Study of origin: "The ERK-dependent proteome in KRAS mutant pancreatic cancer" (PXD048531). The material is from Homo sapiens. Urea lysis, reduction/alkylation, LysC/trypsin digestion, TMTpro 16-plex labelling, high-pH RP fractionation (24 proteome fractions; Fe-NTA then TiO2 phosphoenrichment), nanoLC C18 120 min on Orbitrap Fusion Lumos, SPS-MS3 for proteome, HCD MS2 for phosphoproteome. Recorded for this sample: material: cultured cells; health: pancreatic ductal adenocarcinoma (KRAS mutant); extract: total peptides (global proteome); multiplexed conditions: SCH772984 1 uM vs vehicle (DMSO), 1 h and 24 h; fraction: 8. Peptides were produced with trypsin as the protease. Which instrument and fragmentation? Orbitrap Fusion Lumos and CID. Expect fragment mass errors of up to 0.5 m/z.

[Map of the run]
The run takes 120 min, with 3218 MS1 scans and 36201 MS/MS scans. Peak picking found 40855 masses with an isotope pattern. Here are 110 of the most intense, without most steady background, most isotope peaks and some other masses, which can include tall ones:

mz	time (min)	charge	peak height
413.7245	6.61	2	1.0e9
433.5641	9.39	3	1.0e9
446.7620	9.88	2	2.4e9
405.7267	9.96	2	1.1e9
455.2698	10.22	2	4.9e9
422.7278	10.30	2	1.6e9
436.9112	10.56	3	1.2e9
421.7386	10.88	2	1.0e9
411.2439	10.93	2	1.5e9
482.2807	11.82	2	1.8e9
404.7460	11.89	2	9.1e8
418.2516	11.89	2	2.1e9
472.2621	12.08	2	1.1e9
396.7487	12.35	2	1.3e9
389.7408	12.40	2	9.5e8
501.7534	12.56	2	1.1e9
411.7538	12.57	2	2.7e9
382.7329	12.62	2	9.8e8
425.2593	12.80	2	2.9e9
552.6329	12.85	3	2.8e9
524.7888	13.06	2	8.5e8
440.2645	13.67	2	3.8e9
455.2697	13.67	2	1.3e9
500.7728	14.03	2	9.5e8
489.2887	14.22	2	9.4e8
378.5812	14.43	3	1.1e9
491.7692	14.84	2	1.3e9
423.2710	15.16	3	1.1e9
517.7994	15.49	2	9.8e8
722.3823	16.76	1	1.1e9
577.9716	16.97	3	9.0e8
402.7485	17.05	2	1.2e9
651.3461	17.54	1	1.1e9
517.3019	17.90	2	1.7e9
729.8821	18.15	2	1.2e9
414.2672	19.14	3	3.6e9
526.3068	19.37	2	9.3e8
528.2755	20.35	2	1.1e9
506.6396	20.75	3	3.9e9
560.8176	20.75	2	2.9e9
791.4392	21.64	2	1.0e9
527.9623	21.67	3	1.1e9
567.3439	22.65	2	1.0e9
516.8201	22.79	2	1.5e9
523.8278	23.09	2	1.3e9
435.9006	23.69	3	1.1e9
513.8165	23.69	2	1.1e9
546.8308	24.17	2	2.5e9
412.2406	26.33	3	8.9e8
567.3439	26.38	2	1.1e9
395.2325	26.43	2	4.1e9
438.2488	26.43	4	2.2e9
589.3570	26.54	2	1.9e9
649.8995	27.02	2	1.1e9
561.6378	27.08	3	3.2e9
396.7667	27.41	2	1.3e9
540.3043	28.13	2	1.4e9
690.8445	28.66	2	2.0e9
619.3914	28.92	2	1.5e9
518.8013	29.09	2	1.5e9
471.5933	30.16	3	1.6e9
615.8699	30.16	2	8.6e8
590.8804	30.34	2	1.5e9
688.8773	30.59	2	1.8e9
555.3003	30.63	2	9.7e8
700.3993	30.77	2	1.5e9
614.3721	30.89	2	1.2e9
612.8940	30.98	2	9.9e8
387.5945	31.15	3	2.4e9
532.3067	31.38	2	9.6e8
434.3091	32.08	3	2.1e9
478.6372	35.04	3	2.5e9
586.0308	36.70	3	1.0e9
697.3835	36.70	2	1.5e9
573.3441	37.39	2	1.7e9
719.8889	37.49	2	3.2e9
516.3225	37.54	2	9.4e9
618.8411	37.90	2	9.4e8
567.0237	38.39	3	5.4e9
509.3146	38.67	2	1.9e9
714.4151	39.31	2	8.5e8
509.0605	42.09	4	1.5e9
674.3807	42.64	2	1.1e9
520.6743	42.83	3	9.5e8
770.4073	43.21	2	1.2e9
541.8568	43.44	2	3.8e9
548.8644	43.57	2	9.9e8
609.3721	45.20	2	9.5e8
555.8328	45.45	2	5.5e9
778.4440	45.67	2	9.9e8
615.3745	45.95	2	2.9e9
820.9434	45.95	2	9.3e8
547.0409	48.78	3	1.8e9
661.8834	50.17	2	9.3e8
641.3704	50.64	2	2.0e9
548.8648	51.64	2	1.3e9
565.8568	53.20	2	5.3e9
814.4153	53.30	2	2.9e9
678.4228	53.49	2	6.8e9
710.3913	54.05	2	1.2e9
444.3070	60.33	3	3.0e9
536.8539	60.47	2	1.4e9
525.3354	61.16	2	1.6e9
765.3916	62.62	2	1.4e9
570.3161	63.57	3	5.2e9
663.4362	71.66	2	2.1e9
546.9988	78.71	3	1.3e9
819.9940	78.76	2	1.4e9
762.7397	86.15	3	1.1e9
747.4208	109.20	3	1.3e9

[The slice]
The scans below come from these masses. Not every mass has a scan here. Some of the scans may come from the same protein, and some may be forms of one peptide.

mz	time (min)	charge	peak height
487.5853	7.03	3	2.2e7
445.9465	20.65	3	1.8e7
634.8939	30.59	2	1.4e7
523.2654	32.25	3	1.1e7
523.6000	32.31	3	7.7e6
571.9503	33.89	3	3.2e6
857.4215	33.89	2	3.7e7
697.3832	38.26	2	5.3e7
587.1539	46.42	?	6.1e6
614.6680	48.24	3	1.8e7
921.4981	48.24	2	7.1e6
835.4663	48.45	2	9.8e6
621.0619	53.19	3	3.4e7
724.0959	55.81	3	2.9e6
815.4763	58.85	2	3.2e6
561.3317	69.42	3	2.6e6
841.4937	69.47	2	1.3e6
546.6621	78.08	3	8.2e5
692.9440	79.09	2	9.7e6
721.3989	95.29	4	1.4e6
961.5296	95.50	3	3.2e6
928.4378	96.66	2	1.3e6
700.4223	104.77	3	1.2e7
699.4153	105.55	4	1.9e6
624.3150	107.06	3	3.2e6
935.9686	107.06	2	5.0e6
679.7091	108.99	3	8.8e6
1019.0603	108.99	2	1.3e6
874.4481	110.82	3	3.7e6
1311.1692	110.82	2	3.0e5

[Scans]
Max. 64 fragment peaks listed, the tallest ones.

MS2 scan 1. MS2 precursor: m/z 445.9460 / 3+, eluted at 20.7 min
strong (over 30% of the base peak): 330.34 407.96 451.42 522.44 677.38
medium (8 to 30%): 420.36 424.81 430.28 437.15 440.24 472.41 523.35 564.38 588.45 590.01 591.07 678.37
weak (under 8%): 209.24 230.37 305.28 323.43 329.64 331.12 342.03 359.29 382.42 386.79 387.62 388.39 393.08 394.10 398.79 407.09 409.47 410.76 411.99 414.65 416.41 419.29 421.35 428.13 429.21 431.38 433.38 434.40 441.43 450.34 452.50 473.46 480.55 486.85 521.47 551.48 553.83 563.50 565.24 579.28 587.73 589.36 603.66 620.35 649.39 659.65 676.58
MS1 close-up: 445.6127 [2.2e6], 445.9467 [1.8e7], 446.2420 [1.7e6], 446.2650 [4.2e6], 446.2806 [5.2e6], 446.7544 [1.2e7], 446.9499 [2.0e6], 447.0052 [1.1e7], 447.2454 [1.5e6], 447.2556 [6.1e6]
Labelled peaks:
| m/z | ion |
|---|---|
| 451.42 | y(1) +K[TMTpro] |
| 522.44 | y(2) +A |
| 386.79 | y(4)^2 +IH |
| 564.38 | b(3) +[TMTpro]-STA |
| 677.38 | b(4) +I |
| 407.96 | b(5)^2 +H |
| 330.34 | b(4)-18^2 or y(3)^2 |
| 440.24 | p-18^3 |
| 452.50 | y(1) iso1 |
| 523.35 | y(2) iso1 |
| 565.24 | b(3) iso1 |
| 678.37 | b(4) iso1 |
Putative IDs:
1. [TMTpro]-STAIHAK[TMTpro] (95%)
Source protein: tRNA-uridine aminocarboxypropyltransferase 1 (DTWD1, Q8N5C7)

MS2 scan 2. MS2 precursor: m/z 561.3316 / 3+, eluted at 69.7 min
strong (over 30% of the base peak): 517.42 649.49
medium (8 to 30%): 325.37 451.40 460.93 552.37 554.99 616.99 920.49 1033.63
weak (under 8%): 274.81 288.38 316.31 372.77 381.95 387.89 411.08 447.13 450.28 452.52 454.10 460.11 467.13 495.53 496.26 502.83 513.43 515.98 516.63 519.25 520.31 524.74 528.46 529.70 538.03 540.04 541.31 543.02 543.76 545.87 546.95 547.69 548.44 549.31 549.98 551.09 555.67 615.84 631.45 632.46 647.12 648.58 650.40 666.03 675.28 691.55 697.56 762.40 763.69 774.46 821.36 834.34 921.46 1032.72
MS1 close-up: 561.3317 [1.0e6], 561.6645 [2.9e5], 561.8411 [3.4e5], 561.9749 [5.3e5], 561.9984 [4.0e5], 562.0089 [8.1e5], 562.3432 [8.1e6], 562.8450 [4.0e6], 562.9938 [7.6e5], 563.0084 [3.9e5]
Labelled peaks:
| m/z | ion |
|---|---|
| 451.40 | y(1) +K[TMTpro] |
| 552.37 | y(2) +T |
| 649.49 | y(3) +P |
| 325.37 | y(3)^2 |
| 381.95 | y(4)^2 +L |
| 920.49 | b(5) |
| 460.93 | b(5)^2 |
| 1033.63 | b(6) +L |
| 517.42 | b(6)^2 |
| 631.45 | y(3)-18 |
| 452.52 | y(1) iso1 |
| 632.46 | y(3)-18 iso1 |
| 650.40 | y(3) iso1 |
| 921.46 | b(5) iso1 |
Putative IDs:
1. [TMTpro]-NC[Carbamidomethyl]LEVLPTK[TMTpro] (99%)
Source protein: E3 ubiquitin-protein ligase UBR5 (UBR5, O95071)

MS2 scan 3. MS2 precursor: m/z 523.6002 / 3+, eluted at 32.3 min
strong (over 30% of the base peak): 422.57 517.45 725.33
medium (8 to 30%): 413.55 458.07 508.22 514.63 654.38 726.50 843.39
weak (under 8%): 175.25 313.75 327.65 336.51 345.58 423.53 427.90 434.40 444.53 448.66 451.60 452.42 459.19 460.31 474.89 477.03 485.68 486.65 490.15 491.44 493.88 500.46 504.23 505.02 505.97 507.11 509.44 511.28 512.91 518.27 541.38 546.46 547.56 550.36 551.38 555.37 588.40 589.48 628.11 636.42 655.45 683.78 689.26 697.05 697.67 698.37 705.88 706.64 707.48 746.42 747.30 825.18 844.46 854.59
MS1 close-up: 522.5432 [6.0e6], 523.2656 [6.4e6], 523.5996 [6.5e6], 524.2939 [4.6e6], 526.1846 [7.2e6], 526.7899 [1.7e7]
Labelled peaks:
| m/z | ion |
|---|---|
| 588.40 | y(4) |
| 689.26 | y(5) +T |
| 746.42 | y(6) +G |
| 843.39 | y(7) +P |
| 422.57 | y(7)^2 |
| 458.07 | y(8)^2 +A |
| 654.38 | b(3) +[TMTpro]-EGY |
| 725.33 | b(4) +A |
| 413.55 | y(7)-18^2 or y(7)-17^2 |
| 517.45 | p-18^3 |
| 655.45 | b(3) iso1 |
| 726.50 | b(4) iso1 |
| 747.30 | y(6) iso1 |
| 844.46 | y(7) iso1 |
Putative IDs:
1. [TMTpro]-EGYAPGTEFHR at M+1 (99%)
Source protein: Caspase-2 (CASP2, P42575)

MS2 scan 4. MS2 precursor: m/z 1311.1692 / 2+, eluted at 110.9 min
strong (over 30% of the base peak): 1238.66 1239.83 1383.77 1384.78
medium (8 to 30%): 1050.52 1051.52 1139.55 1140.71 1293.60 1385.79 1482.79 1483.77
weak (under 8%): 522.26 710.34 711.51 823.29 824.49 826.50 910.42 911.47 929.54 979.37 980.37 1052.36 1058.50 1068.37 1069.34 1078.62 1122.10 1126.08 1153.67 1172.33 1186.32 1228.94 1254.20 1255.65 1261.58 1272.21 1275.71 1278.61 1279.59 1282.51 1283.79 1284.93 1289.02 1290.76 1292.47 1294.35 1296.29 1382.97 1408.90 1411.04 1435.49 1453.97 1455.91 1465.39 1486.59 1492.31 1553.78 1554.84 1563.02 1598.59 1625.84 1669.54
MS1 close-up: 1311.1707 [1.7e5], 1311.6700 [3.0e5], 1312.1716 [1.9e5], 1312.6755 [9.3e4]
Labelled peaks:
| m/z | ion |
|---|---|
| 929.54 | y(4) |
| 1058.50 | y(5) +E |
| 1383.77 | y(8) +PDL |
| 1482.79 | y(9) +V |
| 1553.78 | y(10) +A |
| 710.34 | b(7) |
| 823.29 | b(8) +L |
| 910.42 | b(9) +S |
| 1139.55 | b(12) +SAA |
| 1238.66 | b(13) +V |
| 911.47 | y(4)-18 |
| 1153.67 | y(6)-18 |
| 1050.52 | b(11)-18 |
| 711.51 | b(7) iso1 |
| 1051.52 | b(11)-18 iso1 |
| 1483.77 | y(9) iso1 |
Putative IDs:
1. [Acetyl]-AAPEAEVLSSAAVPDLEWYEK[TMTpro] (90%)
Source protein: MAD2L1-binding protein (MAD2L1BP, Q15013)

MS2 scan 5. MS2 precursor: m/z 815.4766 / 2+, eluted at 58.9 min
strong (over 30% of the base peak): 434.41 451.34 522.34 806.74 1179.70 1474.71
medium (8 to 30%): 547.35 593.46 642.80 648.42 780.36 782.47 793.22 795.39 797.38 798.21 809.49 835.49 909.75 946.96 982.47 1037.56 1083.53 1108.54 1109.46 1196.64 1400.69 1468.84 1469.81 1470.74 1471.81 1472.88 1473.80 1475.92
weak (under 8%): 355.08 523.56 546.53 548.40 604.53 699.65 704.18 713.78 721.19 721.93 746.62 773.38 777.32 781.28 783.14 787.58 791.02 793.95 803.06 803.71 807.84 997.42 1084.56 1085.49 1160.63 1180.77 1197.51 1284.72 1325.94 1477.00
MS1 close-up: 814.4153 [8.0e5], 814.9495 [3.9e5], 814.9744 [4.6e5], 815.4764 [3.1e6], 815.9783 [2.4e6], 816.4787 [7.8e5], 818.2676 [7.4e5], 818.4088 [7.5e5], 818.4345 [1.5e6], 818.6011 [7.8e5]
Labelled peaks:
| m/z | ion |
|---|---|
| 451.34 | y(1) +K[TMTpro] |
| 522.34 | y(2) +A |
| 593.46 | y(3) +A |
| 835.49 | y(5) +NQ |
| 982.47 | y(6) +F |
| 1083.53 | y(7) +T |
| 1196.64 | y(8) +L |
| 434.41 | b(1) +[TMTpro]-E |
| 547.35 | b(2) +L |
| 648.42 | b(3) +T |
| 795.39 | b(4) +F |
| 1037.56 | b(6) +NQ |
| 1108.54 | b(7) +A |
| 1179.70 | b(8) +A |
| 777.32 | b(4)-18 |
| 806.74 | p-18^2 |
| 548.40 | b(2) iso1 |
| 1084.56 | y(7) iso1 |
| 1109.46 | b(7) iso1 |
| 1180.77 | b(8) iso1 |
| 1197.51 | y(8) iso1 |
Putative IDs:
1. [TMTpro]-ELTFNQAAK[TMTpro] (99%)
Source protein: DnaJ homolog subfamily A member 3, mitochondrial (DNAJA3, Q96EY1)

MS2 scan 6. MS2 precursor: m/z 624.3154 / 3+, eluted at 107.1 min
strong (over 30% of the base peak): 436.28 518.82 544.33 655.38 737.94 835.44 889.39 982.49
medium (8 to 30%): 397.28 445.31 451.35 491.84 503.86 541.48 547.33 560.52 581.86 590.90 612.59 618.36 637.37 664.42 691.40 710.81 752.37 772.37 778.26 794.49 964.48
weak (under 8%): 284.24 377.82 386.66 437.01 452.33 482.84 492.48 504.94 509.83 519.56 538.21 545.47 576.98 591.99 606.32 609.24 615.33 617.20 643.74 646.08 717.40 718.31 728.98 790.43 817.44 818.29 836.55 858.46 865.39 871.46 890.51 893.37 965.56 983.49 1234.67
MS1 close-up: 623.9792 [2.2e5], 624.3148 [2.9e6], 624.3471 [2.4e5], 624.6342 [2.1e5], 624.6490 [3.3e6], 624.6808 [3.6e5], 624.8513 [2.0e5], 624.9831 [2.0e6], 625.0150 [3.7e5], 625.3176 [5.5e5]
Labelled peaks:
| m/z | ion |
|---|---|
| 284.24 | y(2) +QH |
| 397.28 | y(3) +L |
| 544.33 | y(4) +F |
| 691.40 | y(5) +F |
| 835.44 | y(7) +GS |
| 982.49 | y(8) +F |
| 491.84 | y(8)^2 |
| 541.48 | y(9)^2 +V |
| 606.32 | b(3) +[TMTpro]-EDG |
| 790.43 | b(5) +PS |
| 889.39 | b(6) +V |
| 445.31 | b(6)^2 |
| 518.82 | b(7)^2 +F |
| 547.33 | b(8)^2 +G |
| 590.90 | b(9)^2 +S |
| 664.42 | b(10)^2 +F |
| 737.94 | b(11)^2 +F |
| 794.49 | b(12)^2 +L |
| 858.46 | b(13)^2 +Q |
| 817.44 | y(7)-18 |
| 964.48 | y(8)-18 |
| 772.37 | b(5)-18 |
| 871.46 | b(6)-18 |
| 509.83 | b(7)-18^2 |
| 581.86 | b(9)-18^2 |
| 655.38 | b(10)-18^2 |
| 728.98 | b(11)-18^2 |
| 710.81 | y(13)-17^2 or y(13)-18^2 |
| 618.36 | p-18^3 |
| 545.47 | y(4) iso1 |
| 818.29 | y(7)-18 iso1 |
| 836.55 | y(7) iso1 |
| 890.51 | b(6) iso1 |
| 965.56 | y(8)-18 iso1 |
| 983.49 | y(8) iso1 |
Putative IDs:
1. [TMTpro]-EDGPSVFGSFFLQH (99%)
Source protein: Leucine-rich PPR motif-containing protein, mitochondrial (LRPPRC, P42704)

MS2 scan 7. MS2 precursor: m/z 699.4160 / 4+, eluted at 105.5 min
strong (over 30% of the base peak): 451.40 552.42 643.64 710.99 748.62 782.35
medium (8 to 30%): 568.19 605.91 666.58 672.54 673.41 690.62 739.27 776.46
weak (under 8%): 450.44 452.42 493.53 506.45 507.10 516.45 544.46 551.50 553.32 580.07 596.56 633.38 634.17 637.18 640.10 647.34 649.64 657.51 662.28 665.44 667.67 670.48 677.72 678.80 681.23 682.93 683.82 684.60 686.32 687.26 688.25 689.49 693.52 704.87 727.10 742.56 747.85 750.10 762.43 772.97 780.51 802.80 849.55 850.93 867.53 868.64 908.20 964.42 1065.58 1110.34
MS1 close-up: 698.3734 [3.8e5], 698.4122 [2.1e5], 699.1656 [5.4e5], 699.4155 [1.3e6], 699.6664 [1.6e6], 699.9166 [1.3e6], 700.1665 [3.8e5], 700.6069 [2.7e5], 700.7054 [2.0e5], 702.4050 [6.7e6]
Labelled peaks:
| m/z | ion |
|---|---|
| 451.40 | y(1) +K[TMTpro] |
| 552.42 | y(2) +T |
| 665.44 | y(3) +L |
| 780.51 | y(4) +D |
| 867.53 | y(5) +S |
| 605.91 | b(12)^3 |
| 643.64 | b(13)^3 +L |
| 672.54 | b(14)^3 +S |
| 710.99 | b(15)^3 +D |
| 748.62 | b(16)^3 +L |
| 782.35 | b(17)^3 +T |
| 849.55 | y(5)-18 |
| 568.19 | b(11)^3 or b(6)^2 |
| 776.46 | b(17)-18^3 or b(17)-17^3 |
| 452.42 | y(1) iso1 |
| 553.32 | y(2) iso1 |
| 868.64 | y(5) iso1 |
Putative IDs:
1. [TMTpro]-K[TMTpro]NGGLGHMNIALLSDLTK[TMTpro] (99%)
Source protein: Thioredoxin-dependent peroxide reductase, mitochondrial (PRDX3, P30048)

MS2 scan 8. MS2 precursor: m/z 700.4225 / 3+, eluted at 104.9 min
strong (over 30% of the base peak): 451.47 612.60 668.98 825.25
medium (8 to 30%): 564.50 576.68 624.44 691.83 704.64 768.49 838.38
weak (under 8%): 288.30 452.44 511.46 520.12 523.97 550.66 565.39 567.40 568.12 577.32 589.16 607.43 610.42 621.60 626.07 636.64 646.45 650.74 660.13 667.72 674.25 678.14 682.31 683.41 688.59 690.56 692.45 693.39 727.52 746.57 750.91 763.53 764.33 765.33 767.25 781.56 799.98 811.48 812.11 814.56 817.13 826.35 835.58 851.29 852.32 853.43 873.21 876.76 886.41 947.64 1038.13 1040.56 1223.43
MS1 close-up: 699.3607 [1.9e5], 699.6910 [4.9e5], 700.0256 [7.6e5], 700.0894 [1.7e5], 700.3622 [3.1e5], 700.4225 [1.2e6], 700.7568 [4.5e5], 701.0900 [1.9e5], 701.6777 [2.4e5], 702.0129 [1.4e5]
Labelled peaks:
| m/z | ion |
|---|---|
| 451.47 | y(1) +K[TMTpro] |
| 564.50 | y(2) +I |
| 692.45 | y(3) +Q |
| 763.53 | y(4) +A |
| 876.76 | y(5) +L |
| 947.64 | y(6) +A |
| 811.48 | b(4) |
| 576.68 | b(7)^2 +NNI |
| 612.60 | b(8)^2 +A |
| 668.98 | b(9)^2 +L |
| 704.64 | b(10)^2 +A |
| 768.49 | b(11)^2 +Q |
| 825.25 | b(12)^2 +I |
| 746.57 | y(4)-17 |
| 565.39 | y(2) iso1 |
| 693.39 | y(3) iso1 |
Putative IDs:
1. [TMTpro]-M[Oxidation]VFINNIALAQIK[TMTpro] (99%)
Source protein: Leucine-rich PPR motif-containing protein, mitochondrial (LRPPRC, P42704)

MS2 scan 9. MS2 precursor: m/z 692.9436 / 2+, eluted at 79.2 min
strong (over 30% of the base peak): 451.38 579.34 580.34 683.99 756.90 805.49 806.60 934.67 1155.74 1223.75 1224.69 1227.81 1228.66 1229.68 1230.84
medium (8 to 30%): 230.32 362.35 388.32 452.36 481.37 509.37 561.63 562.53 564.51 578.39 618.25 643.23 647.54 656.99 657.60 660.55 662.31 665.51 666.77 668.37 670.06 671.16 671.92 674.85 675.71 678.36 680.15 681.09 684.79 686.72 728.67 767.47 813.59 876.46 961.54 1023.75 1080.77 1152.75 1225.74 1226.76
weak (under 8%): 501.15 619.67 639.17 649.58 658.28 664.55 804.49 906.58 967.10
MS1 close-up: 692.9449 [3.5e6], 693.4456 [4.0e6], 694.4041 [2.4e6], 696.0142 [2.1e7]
Labelled peaks:
| m/z | ion |
|---|---|
| 451.38 | y(1) +K[TMTpro] |
| 579.34 | y(2) +Q |
| 805.49 | y(4) +LL |
| 876.46 | y(5) +A |
| 1023.75 | y(6) +F |
| 362.35 | b(1) +[TMTpro]-G |
| 509.37 | b(2) +F |
| 580.34 | b(3) +A |
| 806.60 | b(5) +LL |
| 934.67 | b(6) +Q |
| 481.37 | a(2) |
| 906.58 | a(6) |
| 562.53 | b(3)-18 or y(2)-17 |
| 683.99 | p-18^2 |
| 452.36 | y(1) iso1 |
Putative IDs:
1. [TMTpro]-GFALLQK[TMTpro] (90%)
Source protein: G patch domain-containing protein 11 (GPATCH11, Q8N954)

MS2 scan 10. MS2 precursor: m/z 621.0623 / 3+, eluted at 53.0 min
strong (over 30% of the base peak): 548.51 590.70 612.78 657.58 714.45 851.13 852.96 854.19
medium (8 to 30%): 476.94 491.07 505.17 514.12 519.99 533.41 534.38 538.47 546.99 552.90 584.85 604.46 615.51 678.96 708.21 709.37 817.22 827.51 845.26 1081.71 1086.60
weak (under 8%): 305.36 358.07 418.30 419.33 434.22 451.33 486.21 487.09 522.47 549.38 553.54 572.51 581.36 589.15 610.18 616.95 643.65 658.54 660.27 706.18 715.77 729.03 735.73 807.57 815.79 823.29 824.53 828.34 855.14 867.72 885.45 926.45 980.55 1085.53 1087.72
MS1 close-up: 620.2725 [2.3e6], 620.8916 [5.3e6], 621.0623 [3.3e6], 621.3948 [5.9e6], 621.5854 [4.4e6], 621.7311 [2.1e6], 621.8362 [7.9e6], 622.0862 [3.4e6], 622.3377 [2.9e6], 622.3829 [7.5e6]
Labelled peaks:
| m/z | ion |
|---|---|
| 451.33 | y(1) +K[TMTpro] |
| 548.51 | y(2) +P |
| 980.55 | y(3) +K[TMTpro] |
| 572.51 | y(4)^2 +Y |
| 678.96 | y(6)^2 +VN |
| 735.73 | y(7)^2 +I |
| 505.17 | b(2) +[TMTpro]-SI |
| 604.46 | b(3) +V |
| 657.58 | b(6)^2 +NYK[TMTpro] |
| 706.18 | b(7)^2 +P |
| 491.07 | y(3)^2 or y(7)^3 |
| 549.38 | y(2) iso1 |
Putative IDs:
1. [TMTpro]-SIVNYK[TMTpro]PK[TMTpro] (90%)
Source protein: Alpha-actinin-1 (ACTN1, P12814)

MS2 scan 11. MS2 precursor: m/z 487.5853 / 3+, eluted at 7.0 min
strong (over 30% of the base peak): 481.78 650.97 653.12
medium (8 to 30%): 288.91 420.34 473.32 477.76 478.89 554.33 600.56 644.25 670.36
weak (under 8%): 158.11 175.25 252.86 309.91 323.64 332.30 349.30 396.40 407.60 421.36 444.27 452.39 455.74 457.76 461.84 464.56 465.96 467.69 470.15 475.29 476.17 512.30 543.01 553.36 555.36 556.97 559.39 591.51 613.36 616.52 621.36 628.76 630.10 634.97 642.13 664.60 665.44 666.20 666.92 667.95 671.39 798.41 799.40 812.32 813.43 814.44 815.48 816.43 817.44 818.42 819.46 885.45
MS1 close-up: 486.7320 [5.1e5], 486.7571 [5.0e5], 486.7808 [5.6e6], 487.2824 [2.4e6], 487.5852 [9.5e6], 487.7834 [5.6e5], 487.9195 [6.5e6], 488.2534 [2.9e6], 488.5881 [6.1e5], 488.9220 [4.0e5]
Labelled peaks:
| m/z | ion |
|---|---|
| 349.30 | y(3) +SSR |
| 512.30 | y(4) +Y |
| 613.36 | y(5) +T |
| 670.36 | y(6) +G |
| 798.41 | y(7) +Q |
| 885.45 | y(8) +S |
| 288.91 | b(2)^2 +[TMTpro]-RD |
| 475.29 | b(6)^2 |
| 556.97 | b(7)^2 +Y |
| 600.56 | b(8)^2 +S |
| 644.25 | b(9)^2 +S |
| 559.39 | b(2)-17 |
| 481.78 | p-18^3 |
| 671.39 | y(6) iso1 |
Putative IDs:
1. [TMTpro]-RDSQGTYSSR (99%)
Source protein: 182 kDa tankyrase-1-binding protein (TNKS1BP1, Q9C0C2)

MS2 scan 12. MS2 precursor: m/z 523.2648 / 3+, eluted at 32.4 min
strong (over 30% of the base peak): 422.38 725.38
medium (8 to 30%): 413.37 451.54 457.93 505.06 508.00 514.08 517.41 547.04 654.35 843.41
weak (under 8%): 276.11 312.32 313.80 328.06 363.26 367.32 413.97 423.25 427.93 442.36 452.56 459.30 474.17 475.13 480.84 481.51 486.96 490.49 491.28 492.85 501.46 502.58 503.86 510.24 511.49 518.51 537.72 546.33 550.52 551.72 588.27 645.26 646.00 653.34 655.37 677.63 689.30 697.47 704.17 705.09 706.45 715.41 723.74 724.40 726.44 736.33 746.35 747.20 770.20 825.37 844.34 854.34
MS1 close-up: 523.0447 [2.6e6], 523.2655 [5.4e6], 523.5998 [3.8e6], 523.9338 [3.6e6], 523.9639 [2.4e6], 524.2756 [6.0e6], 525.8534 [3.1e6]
Labelled peaks:
| m/z | ion |
|---|---|
| 459.30 | y(3) +FHR |
| 588.27 | y(4) +E |
| 689.30 | y(5) +T |
| 746.35 | y(6) +G |
| 843.41 | y(7) +P |
| 422.38 | y(7)^2 |
| 457.93 | y(8)^2 +A |
| 491.28 | b(2) +[TMTpro]-EG |
| 654.35 | b(3) +Y |
| 725.38 | b(4) +A |
| 413.37 | y(7)-18^2 |
| 517.41 | p-18^3 |
| 655.37 | b(3) iso1 |
| 726.44 | b(4) iso1 |
| 747.20 | y(6) iso1 |
| 844.34 | y(7) iso1 |
Putative IDs:
1. [TMTpro]-EGYAPGTEFHR (99%)
Source protein: Caspase-2 (CASP2, P42575)

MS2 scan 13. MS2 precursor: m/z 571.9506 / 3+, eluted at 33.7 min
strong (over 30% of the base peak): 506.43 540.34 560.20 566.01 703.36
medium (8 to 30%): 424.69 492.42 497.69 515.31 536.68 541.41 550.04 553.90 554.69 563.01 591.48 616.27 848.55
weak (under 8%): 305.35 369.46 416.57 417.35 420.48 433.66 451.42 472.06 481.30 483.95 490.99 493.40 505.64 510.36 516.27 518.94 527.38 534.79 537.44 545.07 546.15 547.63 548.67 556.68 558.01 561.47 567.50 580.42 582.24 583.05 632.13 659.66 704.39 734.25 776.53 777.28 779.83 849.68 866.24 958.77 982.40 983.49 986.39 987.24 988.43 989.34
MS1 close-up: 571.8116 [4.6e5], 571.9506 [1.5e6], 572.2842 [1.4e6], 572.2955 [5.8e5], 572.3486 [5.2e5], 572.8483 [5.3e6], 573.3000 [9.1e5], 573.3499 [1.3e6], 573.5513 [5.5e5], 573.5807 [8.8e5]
Labelled peaks:
| m/z | ion |
|---|---|
| 515.31 | y(4) |
| 616.27 | y(5) +T |
| 703.36 | y(6) +S |
| 848.55 | b(5) |
| 506.43 | b(6)^2 +Y |
| 550.04 | b(7)^2 +S |
| 591.48 | b(8)-18^2 |
| 424.69 | y(7)-18^2 or b(5)^2 |
| 566.01 | p-18^3 |
| 516.27 | y(4) iso1 |
| 704.39 | y(6) iso1 |
| 849.68 | b(5) iso1 |
Putative IDs:
1. [TMTpro]-SLDNNYSTPNER (99%)
Source protein: Catenin delta-1 (CTNND1, O60716)

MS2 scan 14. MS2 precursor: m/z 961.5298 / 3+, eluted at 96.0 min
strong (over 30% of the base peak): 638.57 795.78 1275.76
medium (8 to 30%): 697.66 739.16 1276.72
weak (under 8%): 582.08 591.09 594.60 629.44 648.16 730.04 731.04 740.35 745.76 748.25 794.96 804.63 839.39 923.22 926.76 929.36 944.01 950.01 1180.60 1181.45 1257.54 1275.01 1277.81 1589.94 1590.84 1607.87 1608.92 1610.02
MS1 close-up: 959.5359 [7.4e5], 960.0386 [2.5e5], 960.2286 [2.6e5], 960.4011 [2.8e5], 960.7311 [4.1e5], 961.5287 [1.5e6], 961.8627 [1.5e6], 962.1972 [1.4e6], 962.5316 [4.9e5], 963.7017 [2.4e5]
Labelled peaks:
| m/z | ion |
|---|---|
| 1275.76 | y(9) |
| 638.57 | y(9)^2 |
| 591.09 | b(8)^2 |
| 697.66 | b(10)^2 +NV |
| 748.25 | b(11)^2 +T |
| 1607.87 | b(12) +I |
| 804.63 | b(12)^2 |
| 739.16 | b(11)-18^2 |
| 795.78 | b(12)-18^2 or y(4) |
| 1276.72 | y(9) iso1 |
| 1608.92 | b(12) iso1 |
Putative IDs:
1. [TMTpro]-AQGLYETINVTIPPGTQTDQK[TMTpro] (90%)
Source protein: DnaJ homolog subfamily A member 3, mitochondrial (DNAJA3, Q96EY1)

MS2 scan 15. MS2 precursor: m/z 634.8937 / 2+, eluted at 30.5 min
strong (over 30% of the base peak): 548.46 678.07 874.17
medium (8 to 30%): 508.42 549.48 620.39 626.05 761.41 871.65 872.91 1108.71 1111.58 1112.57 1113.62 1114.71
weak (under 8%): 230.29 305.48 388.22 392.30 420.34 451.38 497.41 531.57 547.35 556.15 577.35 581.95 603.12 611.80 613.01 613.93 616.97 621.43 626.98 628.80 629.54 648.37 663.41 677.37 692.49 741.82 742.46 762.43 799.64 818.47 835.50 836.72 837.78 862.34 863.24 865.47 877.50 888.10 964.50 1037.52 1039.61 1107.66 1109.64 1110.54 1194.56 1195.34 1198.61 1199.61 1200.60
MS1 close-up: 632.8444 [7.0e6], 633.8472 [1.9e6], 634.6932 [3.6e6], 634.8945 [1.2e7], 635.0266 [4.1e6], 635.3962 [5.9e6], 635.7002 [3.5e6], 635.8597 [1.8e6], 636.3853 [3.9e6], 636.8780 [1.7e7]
Labelled peaks:
| m/z | ion |
|---|---|
| 451.38 | y(1) +K[TMTpro] |
| 508.42 | y(2) +G |
| 621.43 | y(3) +L |
| 692.49 | y(4) +A |
| 877.50 | y(6) +GQ |
| 392.30 | b(1) +[TMTpro]-S |
| 577.35 | b(3) +GQ |
| 648.37 | b(4) +A |
| 761.41 | b(5) +L |
| 818.47 | b(6) +G |
| 620.39 | a(4) |
| 626.05 | p-18^2 |
| 762.43 | b(5) iso1 |
Putative IDs:
1. [TMTpro]-SGQALGK[TMTpro] (75%)
2. [TMTpro]-SGQAIGK[TMTpro] (15%)
Mass alone cannot separate the I and L versions.
Source protein: G patch domain-containing protein 11 (GPATCH11, Q8N954) (or a close relative)

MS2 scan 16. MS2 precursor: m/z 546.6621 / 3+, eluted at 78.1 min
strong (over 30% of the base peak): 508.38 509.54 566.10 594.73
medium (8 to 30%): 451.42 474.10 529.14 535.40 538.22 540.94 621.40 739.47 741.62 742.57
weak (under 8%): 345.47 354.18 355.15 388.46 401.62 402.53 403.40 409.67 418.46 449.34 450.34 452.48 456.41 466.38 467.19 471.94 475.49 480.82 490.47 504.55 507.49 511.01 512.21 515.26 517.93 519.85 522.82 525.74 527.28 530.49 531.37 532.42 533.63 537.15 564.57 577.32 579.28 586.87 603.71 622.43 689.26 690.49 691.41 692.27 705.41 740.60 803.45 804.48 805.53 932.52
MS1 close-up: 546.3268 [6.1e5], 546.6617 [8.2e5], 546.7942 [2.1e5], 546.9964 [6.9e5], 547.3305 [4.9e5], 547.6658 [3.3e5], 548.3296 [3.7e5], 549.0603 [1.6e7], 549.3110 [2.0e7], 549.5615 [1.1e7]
Labelled peaks:
| m/z | ion |
|---|---|
| 451.42 | y(1) +K[TMTpro] |
| 508.38 | y(2) +G |
| 621.40 | y(3) +L |
| 475.49 | y(6)^2 +QEA |
| 474.10 | b(6)^2 |
| 509.54 | b(7)^2 +A |
| 566.10 | b(8)^2 +L |
| 594.73 | b(9)^2 +G |
| 540.94 | p-18^3 |
| 452.48 | y(1) iso1 |
| 622.43 | y(3) iso1 |
Putative IDs:
1. [TMTpro]-AEALQEALGK[TMTpro] (99%)
Source protein: Centrosome-associated protein CEP250 (CEP250, Q9BV73)

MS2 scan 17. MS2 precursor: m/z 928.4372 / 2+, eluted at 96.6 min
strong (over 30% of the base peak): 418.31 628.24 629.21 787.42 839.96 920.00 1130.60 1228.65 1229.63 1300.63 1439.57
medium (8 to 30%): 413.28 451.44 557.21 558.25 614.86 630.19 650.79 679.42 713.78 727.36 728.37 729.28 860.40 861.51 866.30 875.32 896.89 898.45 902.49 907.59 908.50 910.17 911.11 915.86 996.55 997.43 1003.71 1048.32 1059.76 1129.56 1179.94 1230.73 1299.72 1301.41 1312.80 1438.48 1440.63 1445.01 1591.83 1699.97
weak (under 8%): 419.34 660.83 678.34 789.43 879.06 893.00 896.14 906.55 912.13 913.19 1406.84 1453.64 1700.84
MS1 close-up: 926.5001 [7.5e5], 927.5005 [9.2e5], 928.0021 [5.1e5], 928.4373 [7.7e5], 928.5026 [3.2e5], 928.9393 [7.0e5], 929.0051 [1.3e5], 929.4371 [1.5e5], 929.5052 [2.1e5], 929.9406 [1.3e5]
Labelled peaks:
| m/z | ion |
|---|---|
| 413.28 | y(3) +FSC[Carbamidomethyl] |
| 557.21 | y(5) +GS |
| 628.24 | y(6) +A |
| 996.55 | y(10) |
| 1438.48 | y(14) |
| 418.31 | b(1) +[TMTpro]-L |
| 860.40 | b(5) |
| 1129.56 | b(8) +PTA |
| 1228.65 | b(9) +V |
| 1299.72 | b(10) +A |
| 727.36 | y(7) or b(4)-18 |
| 419.34 | b(1) iso1 |
| 861.51 | b(5) iso1 |
Putative IDs:
1. [TMTpro]-LPDDDPTAVAGSFSC[Carbamidomethyl] (99%)
Source protein: Coatomer subunit gamma-2 (COPG2, Q9UBF2)

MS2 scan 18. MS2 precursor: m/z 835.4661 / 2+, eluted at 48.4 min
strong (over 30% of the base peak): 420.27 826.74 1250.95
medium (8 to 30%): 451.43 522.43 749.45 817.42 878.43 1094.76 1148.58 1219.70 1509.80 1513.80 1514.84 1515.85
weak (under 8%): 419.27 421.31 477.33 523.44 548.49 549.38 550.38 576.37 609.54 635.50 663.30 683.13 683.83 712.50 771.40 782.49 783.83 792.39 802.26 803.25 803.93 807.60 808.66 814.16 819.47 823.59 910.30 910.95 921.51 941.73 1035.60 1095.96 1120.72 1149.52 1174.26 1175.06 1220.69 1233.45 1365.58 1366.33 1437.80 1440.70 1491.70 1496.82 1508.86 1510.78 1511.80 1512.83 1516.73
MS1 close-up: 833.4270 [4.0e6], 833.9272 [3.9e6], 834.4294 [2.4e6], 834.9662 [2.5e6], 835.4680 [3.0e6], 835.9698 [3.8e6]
Labelled peaks:
| m/z | ion |
|---|---|
| 451.43 | y(1) +K[TMTpro] |
| 522.43 | y(2) +A |
| 749.45 | y(4) +NL |
| 878.43 | y(5) +E |
| 1094.76 | y(7) +SE |
| 1250.95 | y(9) +GV |
| 420.27 | b(1) +[TMTpro]-N[Deamidated] |
| 477.33 | b(2) +G |
| 576.37 | b(3) +V |
| 663.30 | b(4) +S |
| 792.39 | b(5) +E |
| 921.51 | b(6) +E |
| 1035.60 | b(7) +N |
| 1148.58 | b(8) +L |
| 1219.70 | b(9) +A |
| 548.49 | a(3) |
| 826.74 | p-18^2 |
| 421.31 | b(1) iso1 |
| 523.44 | y(2) iso1 |
| 1095.96 | y(7) iso1 |
| 1149.52 | b(8) iso1 |
| 1220.69 | b(9) iso1 |
Putative IDs:
1. [TMTpro]-N[Deamidated]GVSEENLAK[TMTpro] (98%)
Source protein: Syntaxin-binding protein 2 (STXBP2, Q15833)

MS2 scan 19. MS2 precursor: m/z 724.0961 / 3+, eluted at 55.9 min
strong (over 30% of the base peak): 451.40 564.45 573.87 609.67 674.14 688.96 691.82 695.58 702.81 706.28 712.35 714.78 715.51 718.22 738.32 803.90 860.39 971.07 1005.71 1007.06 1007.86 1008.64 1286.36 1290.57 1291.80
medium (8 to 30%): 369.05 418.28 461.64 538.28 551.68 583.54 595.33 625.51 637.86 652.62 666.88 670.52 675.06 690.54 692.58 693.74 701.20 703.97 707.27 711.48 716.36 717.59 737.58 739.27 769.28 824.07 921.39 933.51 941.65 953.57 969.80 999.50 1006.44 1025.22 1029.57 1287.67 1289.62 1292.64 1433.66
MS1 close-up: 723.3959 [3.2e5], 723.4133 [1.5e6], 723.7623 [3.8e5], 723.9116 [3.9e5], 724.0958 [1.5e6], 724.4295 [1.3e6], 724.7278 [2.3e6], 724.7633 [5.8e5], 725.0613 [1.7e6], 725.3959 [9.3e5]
Labelled peaks:
| m/z | ion |
|---|---|
| 451.40 | y(1) +K[TMTpro] |
| 564.45 | y(2) +L |
| 695.58 | y(3) +M |
| 953.57 | y(5) +EE |
| 625.51 | y(8)^2 +PQA |
| 1433.66 | y(10) +PS |
| 717.59 | y(10)^2 |
| 737.58 | b(1) +[TMTpro]-K[TMTpro] |
| 461.64 | b(3)^2 +PS |
| 573.87 | b(5)^2 +PQ |
| 609.67 | b(6)^2 +A |
| 674.14 | b(7)^2 +E |
| 738.32 | b(8)^2 +E |
| 803.90 | b(9)^2 +M |
| 860.39 | b(10)^2 +L |
Putative IDs:
1. [TMTpro]-K[TMTpro]PSPQAEEMLK[TMTpro] (99%)
Source protein: MAD2L1-binding protein (MAD2L1BP, Q15013)

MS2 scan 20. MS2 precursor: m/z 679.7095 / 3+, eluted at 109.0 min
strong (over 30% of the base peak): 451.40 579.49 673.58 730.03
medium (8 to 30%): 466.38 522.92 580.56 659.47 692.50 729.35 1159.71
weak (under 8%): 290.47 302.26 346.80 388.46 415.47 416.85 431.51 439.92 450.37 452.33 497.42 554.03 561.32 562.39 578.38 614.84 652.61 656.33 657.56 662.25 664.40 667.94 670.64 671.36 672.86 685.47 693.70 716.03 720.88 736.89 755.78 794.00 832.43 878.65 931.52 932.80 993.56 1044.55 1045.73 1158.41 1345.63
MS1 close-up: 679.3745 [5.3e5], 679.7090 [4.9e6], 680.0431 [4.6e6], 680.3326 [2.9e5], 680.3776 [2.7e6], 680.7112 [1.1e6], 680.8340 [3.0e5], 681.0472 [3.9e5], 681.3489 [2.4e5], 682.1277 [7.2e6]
Labelled peaks:
| m/z | ion |
|---|---|
| 451.40 | y(1) +K[TMTpro] |
| 579.49 | y(2) +Q |
| 692.50 | y(3) +L |
| 878.65 | y(4) +W |
| 439.92 | y(4)^2 |
| 993.56 | y(5) +D |
| 554.03 | y(6)^2 +L |
| 832.43 | b(4) |
| 931.52 | b(5) +V |
| 466.38 | b(5)^2 |
| 1044.55 | b(6) +L |
| 522.92 | b(6)^2 |
| 1159.71 | b(7) +D |
| 673.58 | b(8)^2 +W |
| 730.03 | b(9)^2 +L |
| 794.00 | b(10)^2 +Q |
| 561.32 | y(2)-18 |
| 562.39 | y(2)-17 |
| 667.94 | y(8)-18^2 |
| 452.33 | y(1) iso1 |
| 1045.73 | b(6) iso1 |
Putative IDs:
1. [TMTpro]-GC[Carbamidomethyl]YFVLDWLQK[TMTpro] (99%)
Source protein: Ribosomal biogenesis protein LAS1L (LAS1L, Q9Y4W2)

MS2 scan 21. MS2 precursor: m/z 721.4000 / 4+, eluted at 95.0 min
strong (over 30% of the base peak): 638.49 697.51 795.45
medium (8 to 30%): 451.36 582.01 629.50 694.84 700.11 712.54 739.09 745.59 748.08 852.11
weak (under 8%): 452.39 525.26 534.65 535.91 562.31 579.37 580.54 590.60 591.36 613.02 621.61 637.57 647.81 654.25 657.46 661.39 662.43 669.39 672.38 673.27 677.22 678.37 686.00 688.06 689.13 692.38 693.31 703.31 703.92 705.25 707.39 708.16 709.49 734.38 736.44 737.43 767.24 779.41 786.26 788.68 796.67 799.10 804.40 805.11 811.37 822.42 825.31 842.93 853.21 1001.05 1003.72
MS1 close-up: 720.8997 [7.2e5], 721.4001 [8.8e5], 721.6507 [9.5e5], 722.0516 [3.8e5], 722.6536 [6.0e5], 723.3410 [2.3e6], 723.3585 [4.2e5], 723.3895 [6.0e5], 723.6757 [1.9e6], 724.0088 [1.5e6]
Same neutral mass as scan 14, in a different charge state. Shared peaks include scan 14's b(10)^2, b(11)^2 and y(9)^2.
Labelled peaks:
| m/z | ion |
|---|---|
| 451.36 | y(1) +K[TMTpro] |
| 579.37 | y(2) +Q |
| 795.45 | y(4) +TD |
| 638.49 | y(9)^2 |
| 694.84 | y(10)^2 +I |
| 745.59 | y(11)^2 +T |
| 852.11 | y(13)^2 +NV |
| 697.51 | b(10)^2 |
| 748.08 | b(11)^2 +T |
| 739.09 | b(11)-18^2 |
| 452.39 | y(1) iso1 |
| 580.54 | y(2) iso1 |
Putative IDs:
1. [TMTpro]-AQGLYETINVTIPPGTQTDQK[TMTpro] (90%)
Source protein: DnaJ homolog subfamily A member 3, mitochondrial (DNAJA3, Q96EY1)

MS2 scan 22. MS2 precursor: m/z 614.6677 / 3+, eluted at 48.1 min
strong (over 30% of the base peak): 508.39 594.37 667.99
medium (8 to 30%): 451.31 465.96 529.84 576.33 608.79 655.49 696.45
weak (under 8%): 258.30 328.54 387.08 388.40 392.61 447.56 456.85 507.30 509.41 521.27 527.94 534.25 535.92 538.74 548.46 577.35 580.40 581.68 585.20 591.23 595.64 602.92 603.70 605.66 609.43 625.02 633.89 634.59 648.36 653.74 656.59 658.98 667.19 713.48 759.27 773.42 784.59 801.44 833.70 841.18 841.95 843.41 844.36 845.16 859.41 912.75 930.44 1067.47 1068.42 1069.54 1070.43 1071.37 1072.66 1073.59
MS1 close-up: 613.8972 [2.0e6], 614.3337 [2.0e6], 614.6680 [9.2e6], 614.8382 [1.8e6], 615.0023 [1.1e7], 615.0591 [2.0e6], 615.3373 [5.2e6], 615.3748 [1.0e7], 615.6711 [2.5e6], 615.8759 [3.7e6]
Labelled peaks:
| m/z | ion |
|---|---|
| 451.31 | y(1) +K[TMTpro] |
| 508.39 | y(2) +G |
| 655.49 | y(3) +F |
| 633.89 | y(8)^2 |
| 576.33 | b(3) +[TMTpro]-AAE |
| 801.44 | b(5) +PQ |
| 930.44 | b(6) +E |
| 465.96 | b(6)^2 |
| 529.84 | b(7)^2 +Q |
| 594.37 | b(8)^2 +E |
| 667.99 | b(9)^2 +F |
| 696.45 | b(10)^2 +G |
| 608.79 | p-18^3 |
| 509.41 | y(2) iso1 |
| 577.35 | b(3) iso1 |
| 656.59 | y(3) iso1 |
Putative IDs:
1. [TMTpro]-AAEPQEQEFGK[TMTpro] (99%)
Source protein: 182 kDa tankyrase-1-binding protein (TNKS1BP1, Q9C0C2)

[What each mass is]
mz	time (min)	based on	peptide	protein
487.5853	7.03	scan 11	[TMTpro]-RDSQGTYSSR	TNKS1BP1
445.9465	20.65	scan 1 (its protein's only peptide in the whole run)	[TMTpro]-STAIHAK[TMTpro]	DTWD1 (rests on one peptide)
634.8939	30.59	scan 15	[TMTpro]-SGQALGK[TMTpro] (I or L uncertain)	GPATCH11 (or a close relative)
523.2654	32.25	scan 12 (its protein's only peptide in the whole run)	[TMTpro]-EGYAPGTEFHR	CASP2 (rests on one peptide)
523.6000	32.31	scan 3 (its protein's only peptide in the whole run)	[TMTpro]-EGYAPGTEFHR at M+1	CASP2 (rests on one peptide)
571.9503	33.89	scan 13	[TMTpro]-SLDNNYSTPNER	CTNND1
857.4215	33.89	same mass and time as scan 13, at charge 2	[TMTpro]-SLDNNYSTPNER	CTNND1
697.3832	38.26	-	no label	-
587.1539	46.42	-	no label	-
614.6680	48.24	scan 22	[TMTpro]-AAEPQEQEFGK[TMTpro]	TNKS1BP1
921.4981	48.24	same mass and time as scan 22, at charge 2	[TMTpro]-AAEPQEQEFGK[TMTpro]	TNKS1BP1
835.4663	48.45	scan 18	[TMTpro]-N[Deamidated]GVSEENLAK[TMTpro]	STXBP2
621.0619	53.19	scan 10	[TMTpro]-SIVNYK[TMTpro]PK[TMTpro]	ACTN1
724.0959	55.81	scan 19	[TMTpro]-K[TMTpro]PSPQAEEMLK[TMTpro]	MAD2L1BP
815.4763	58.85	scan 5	[TMTpro]-ELTFNQAAK[TMTpro]	DNAJA3
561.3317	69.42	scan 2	[TMTpro]-NC[Carbamidomethyl]LEVLPTK[TMTpro]	UBR5
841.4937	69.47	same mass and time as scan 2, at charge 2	[TMTpro]-NC[Carbamidomethyl]LEVLPTK[TMTpro]	UBR5
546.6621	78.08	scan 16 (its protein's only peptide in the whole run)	[TMTpro]-AEALQEALGK[TMTpro]	CEP250 (rests on one peptide)
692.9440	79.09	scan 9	[TMTpro]-GFALLQK[TMTpro]	GPATCH11
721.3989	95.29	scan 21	[TMTpro]-AQGLYETINVTIPPGTQTDQK[TMTpro]	DNAJA3
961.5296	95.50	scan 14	[TMTpro]-AQGLYETINVTIPPGTQTDQK[TMTpro]	DNAJA3
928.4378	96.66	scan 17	[TMTpro]-LPDDDPTAVAGSFSC[Carbamidomethyl]	COPG2
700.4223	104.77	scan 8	[TMTpro]-M[Oxidation]VFINNIALAQIK[TMTpro]	LRPPRC
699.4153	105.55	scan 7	[TMTpro]-K[TMTpro]NGGLGHMNIALLSDLTK[TMTpro]	PRDX3
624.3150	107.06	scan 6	[TMTpro]-EDGPSVFGSFFLQH	LRPPRC
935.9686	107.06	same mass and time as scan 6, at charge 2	[TMTpro]-EDGPSVFGSFFLQH	LRPPRC
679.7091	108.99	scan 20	[TMTpro]-GC[Carbamidomethyl]YFVLDWLQK[TMTpro]	LAS1L
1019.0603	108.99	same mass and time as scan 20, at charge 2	[TMTpro]-GC[Carbamidomethyl]YFVLDWLQK[TMTpro]	LAS1L
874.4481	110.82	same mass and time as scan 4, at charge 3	[Acetyl]-AAPEAEVLSSAAVPDLEWYEK[TMTpro]	MAD2L1BP
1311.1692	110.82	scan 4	[Acetyl]-AAPEAEVLSSAAVPDLEWYEK[TMTpro]	MAD2L1BP

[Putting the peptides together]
- Scans 4 and 19: 2 peptides of MAD2L1-binding protein (MAD2L1BP, Q15013). These scans cover residues 2-22 and 100-110 of its 274 residues.
- Scans 5, 14 and 21: 2 peptides of DnaJ homolog subfamily A member 3, mitochondrial (DNAJA3, Q96EY1). These scans cover residues 214-222 and 365-385 of its 480 residues.
- Scans 6 and 8: 2 peptides of Leucine-rich PPR motif-containing protein, mitochondrial (LRPPRC, P42704). These scans cover residues 366-379 and 1177-1189 of its 1394 residues.
- Scans 9 and 15: 2 peptides of G patch domain-containing protein 11 (GPATCH11, Q8N954). These scans cover residues 99-105 and 110-116 of its 285 residues. 1 of the peptides could also come from a close relative.
- Scans 11 and 22: 2 peptides of 182 kDa tankyrase-1-binding protein (TNKS1BP1, Q9C0C2). These scans cover residues 849-858 and 944-954 of its 1729 residues.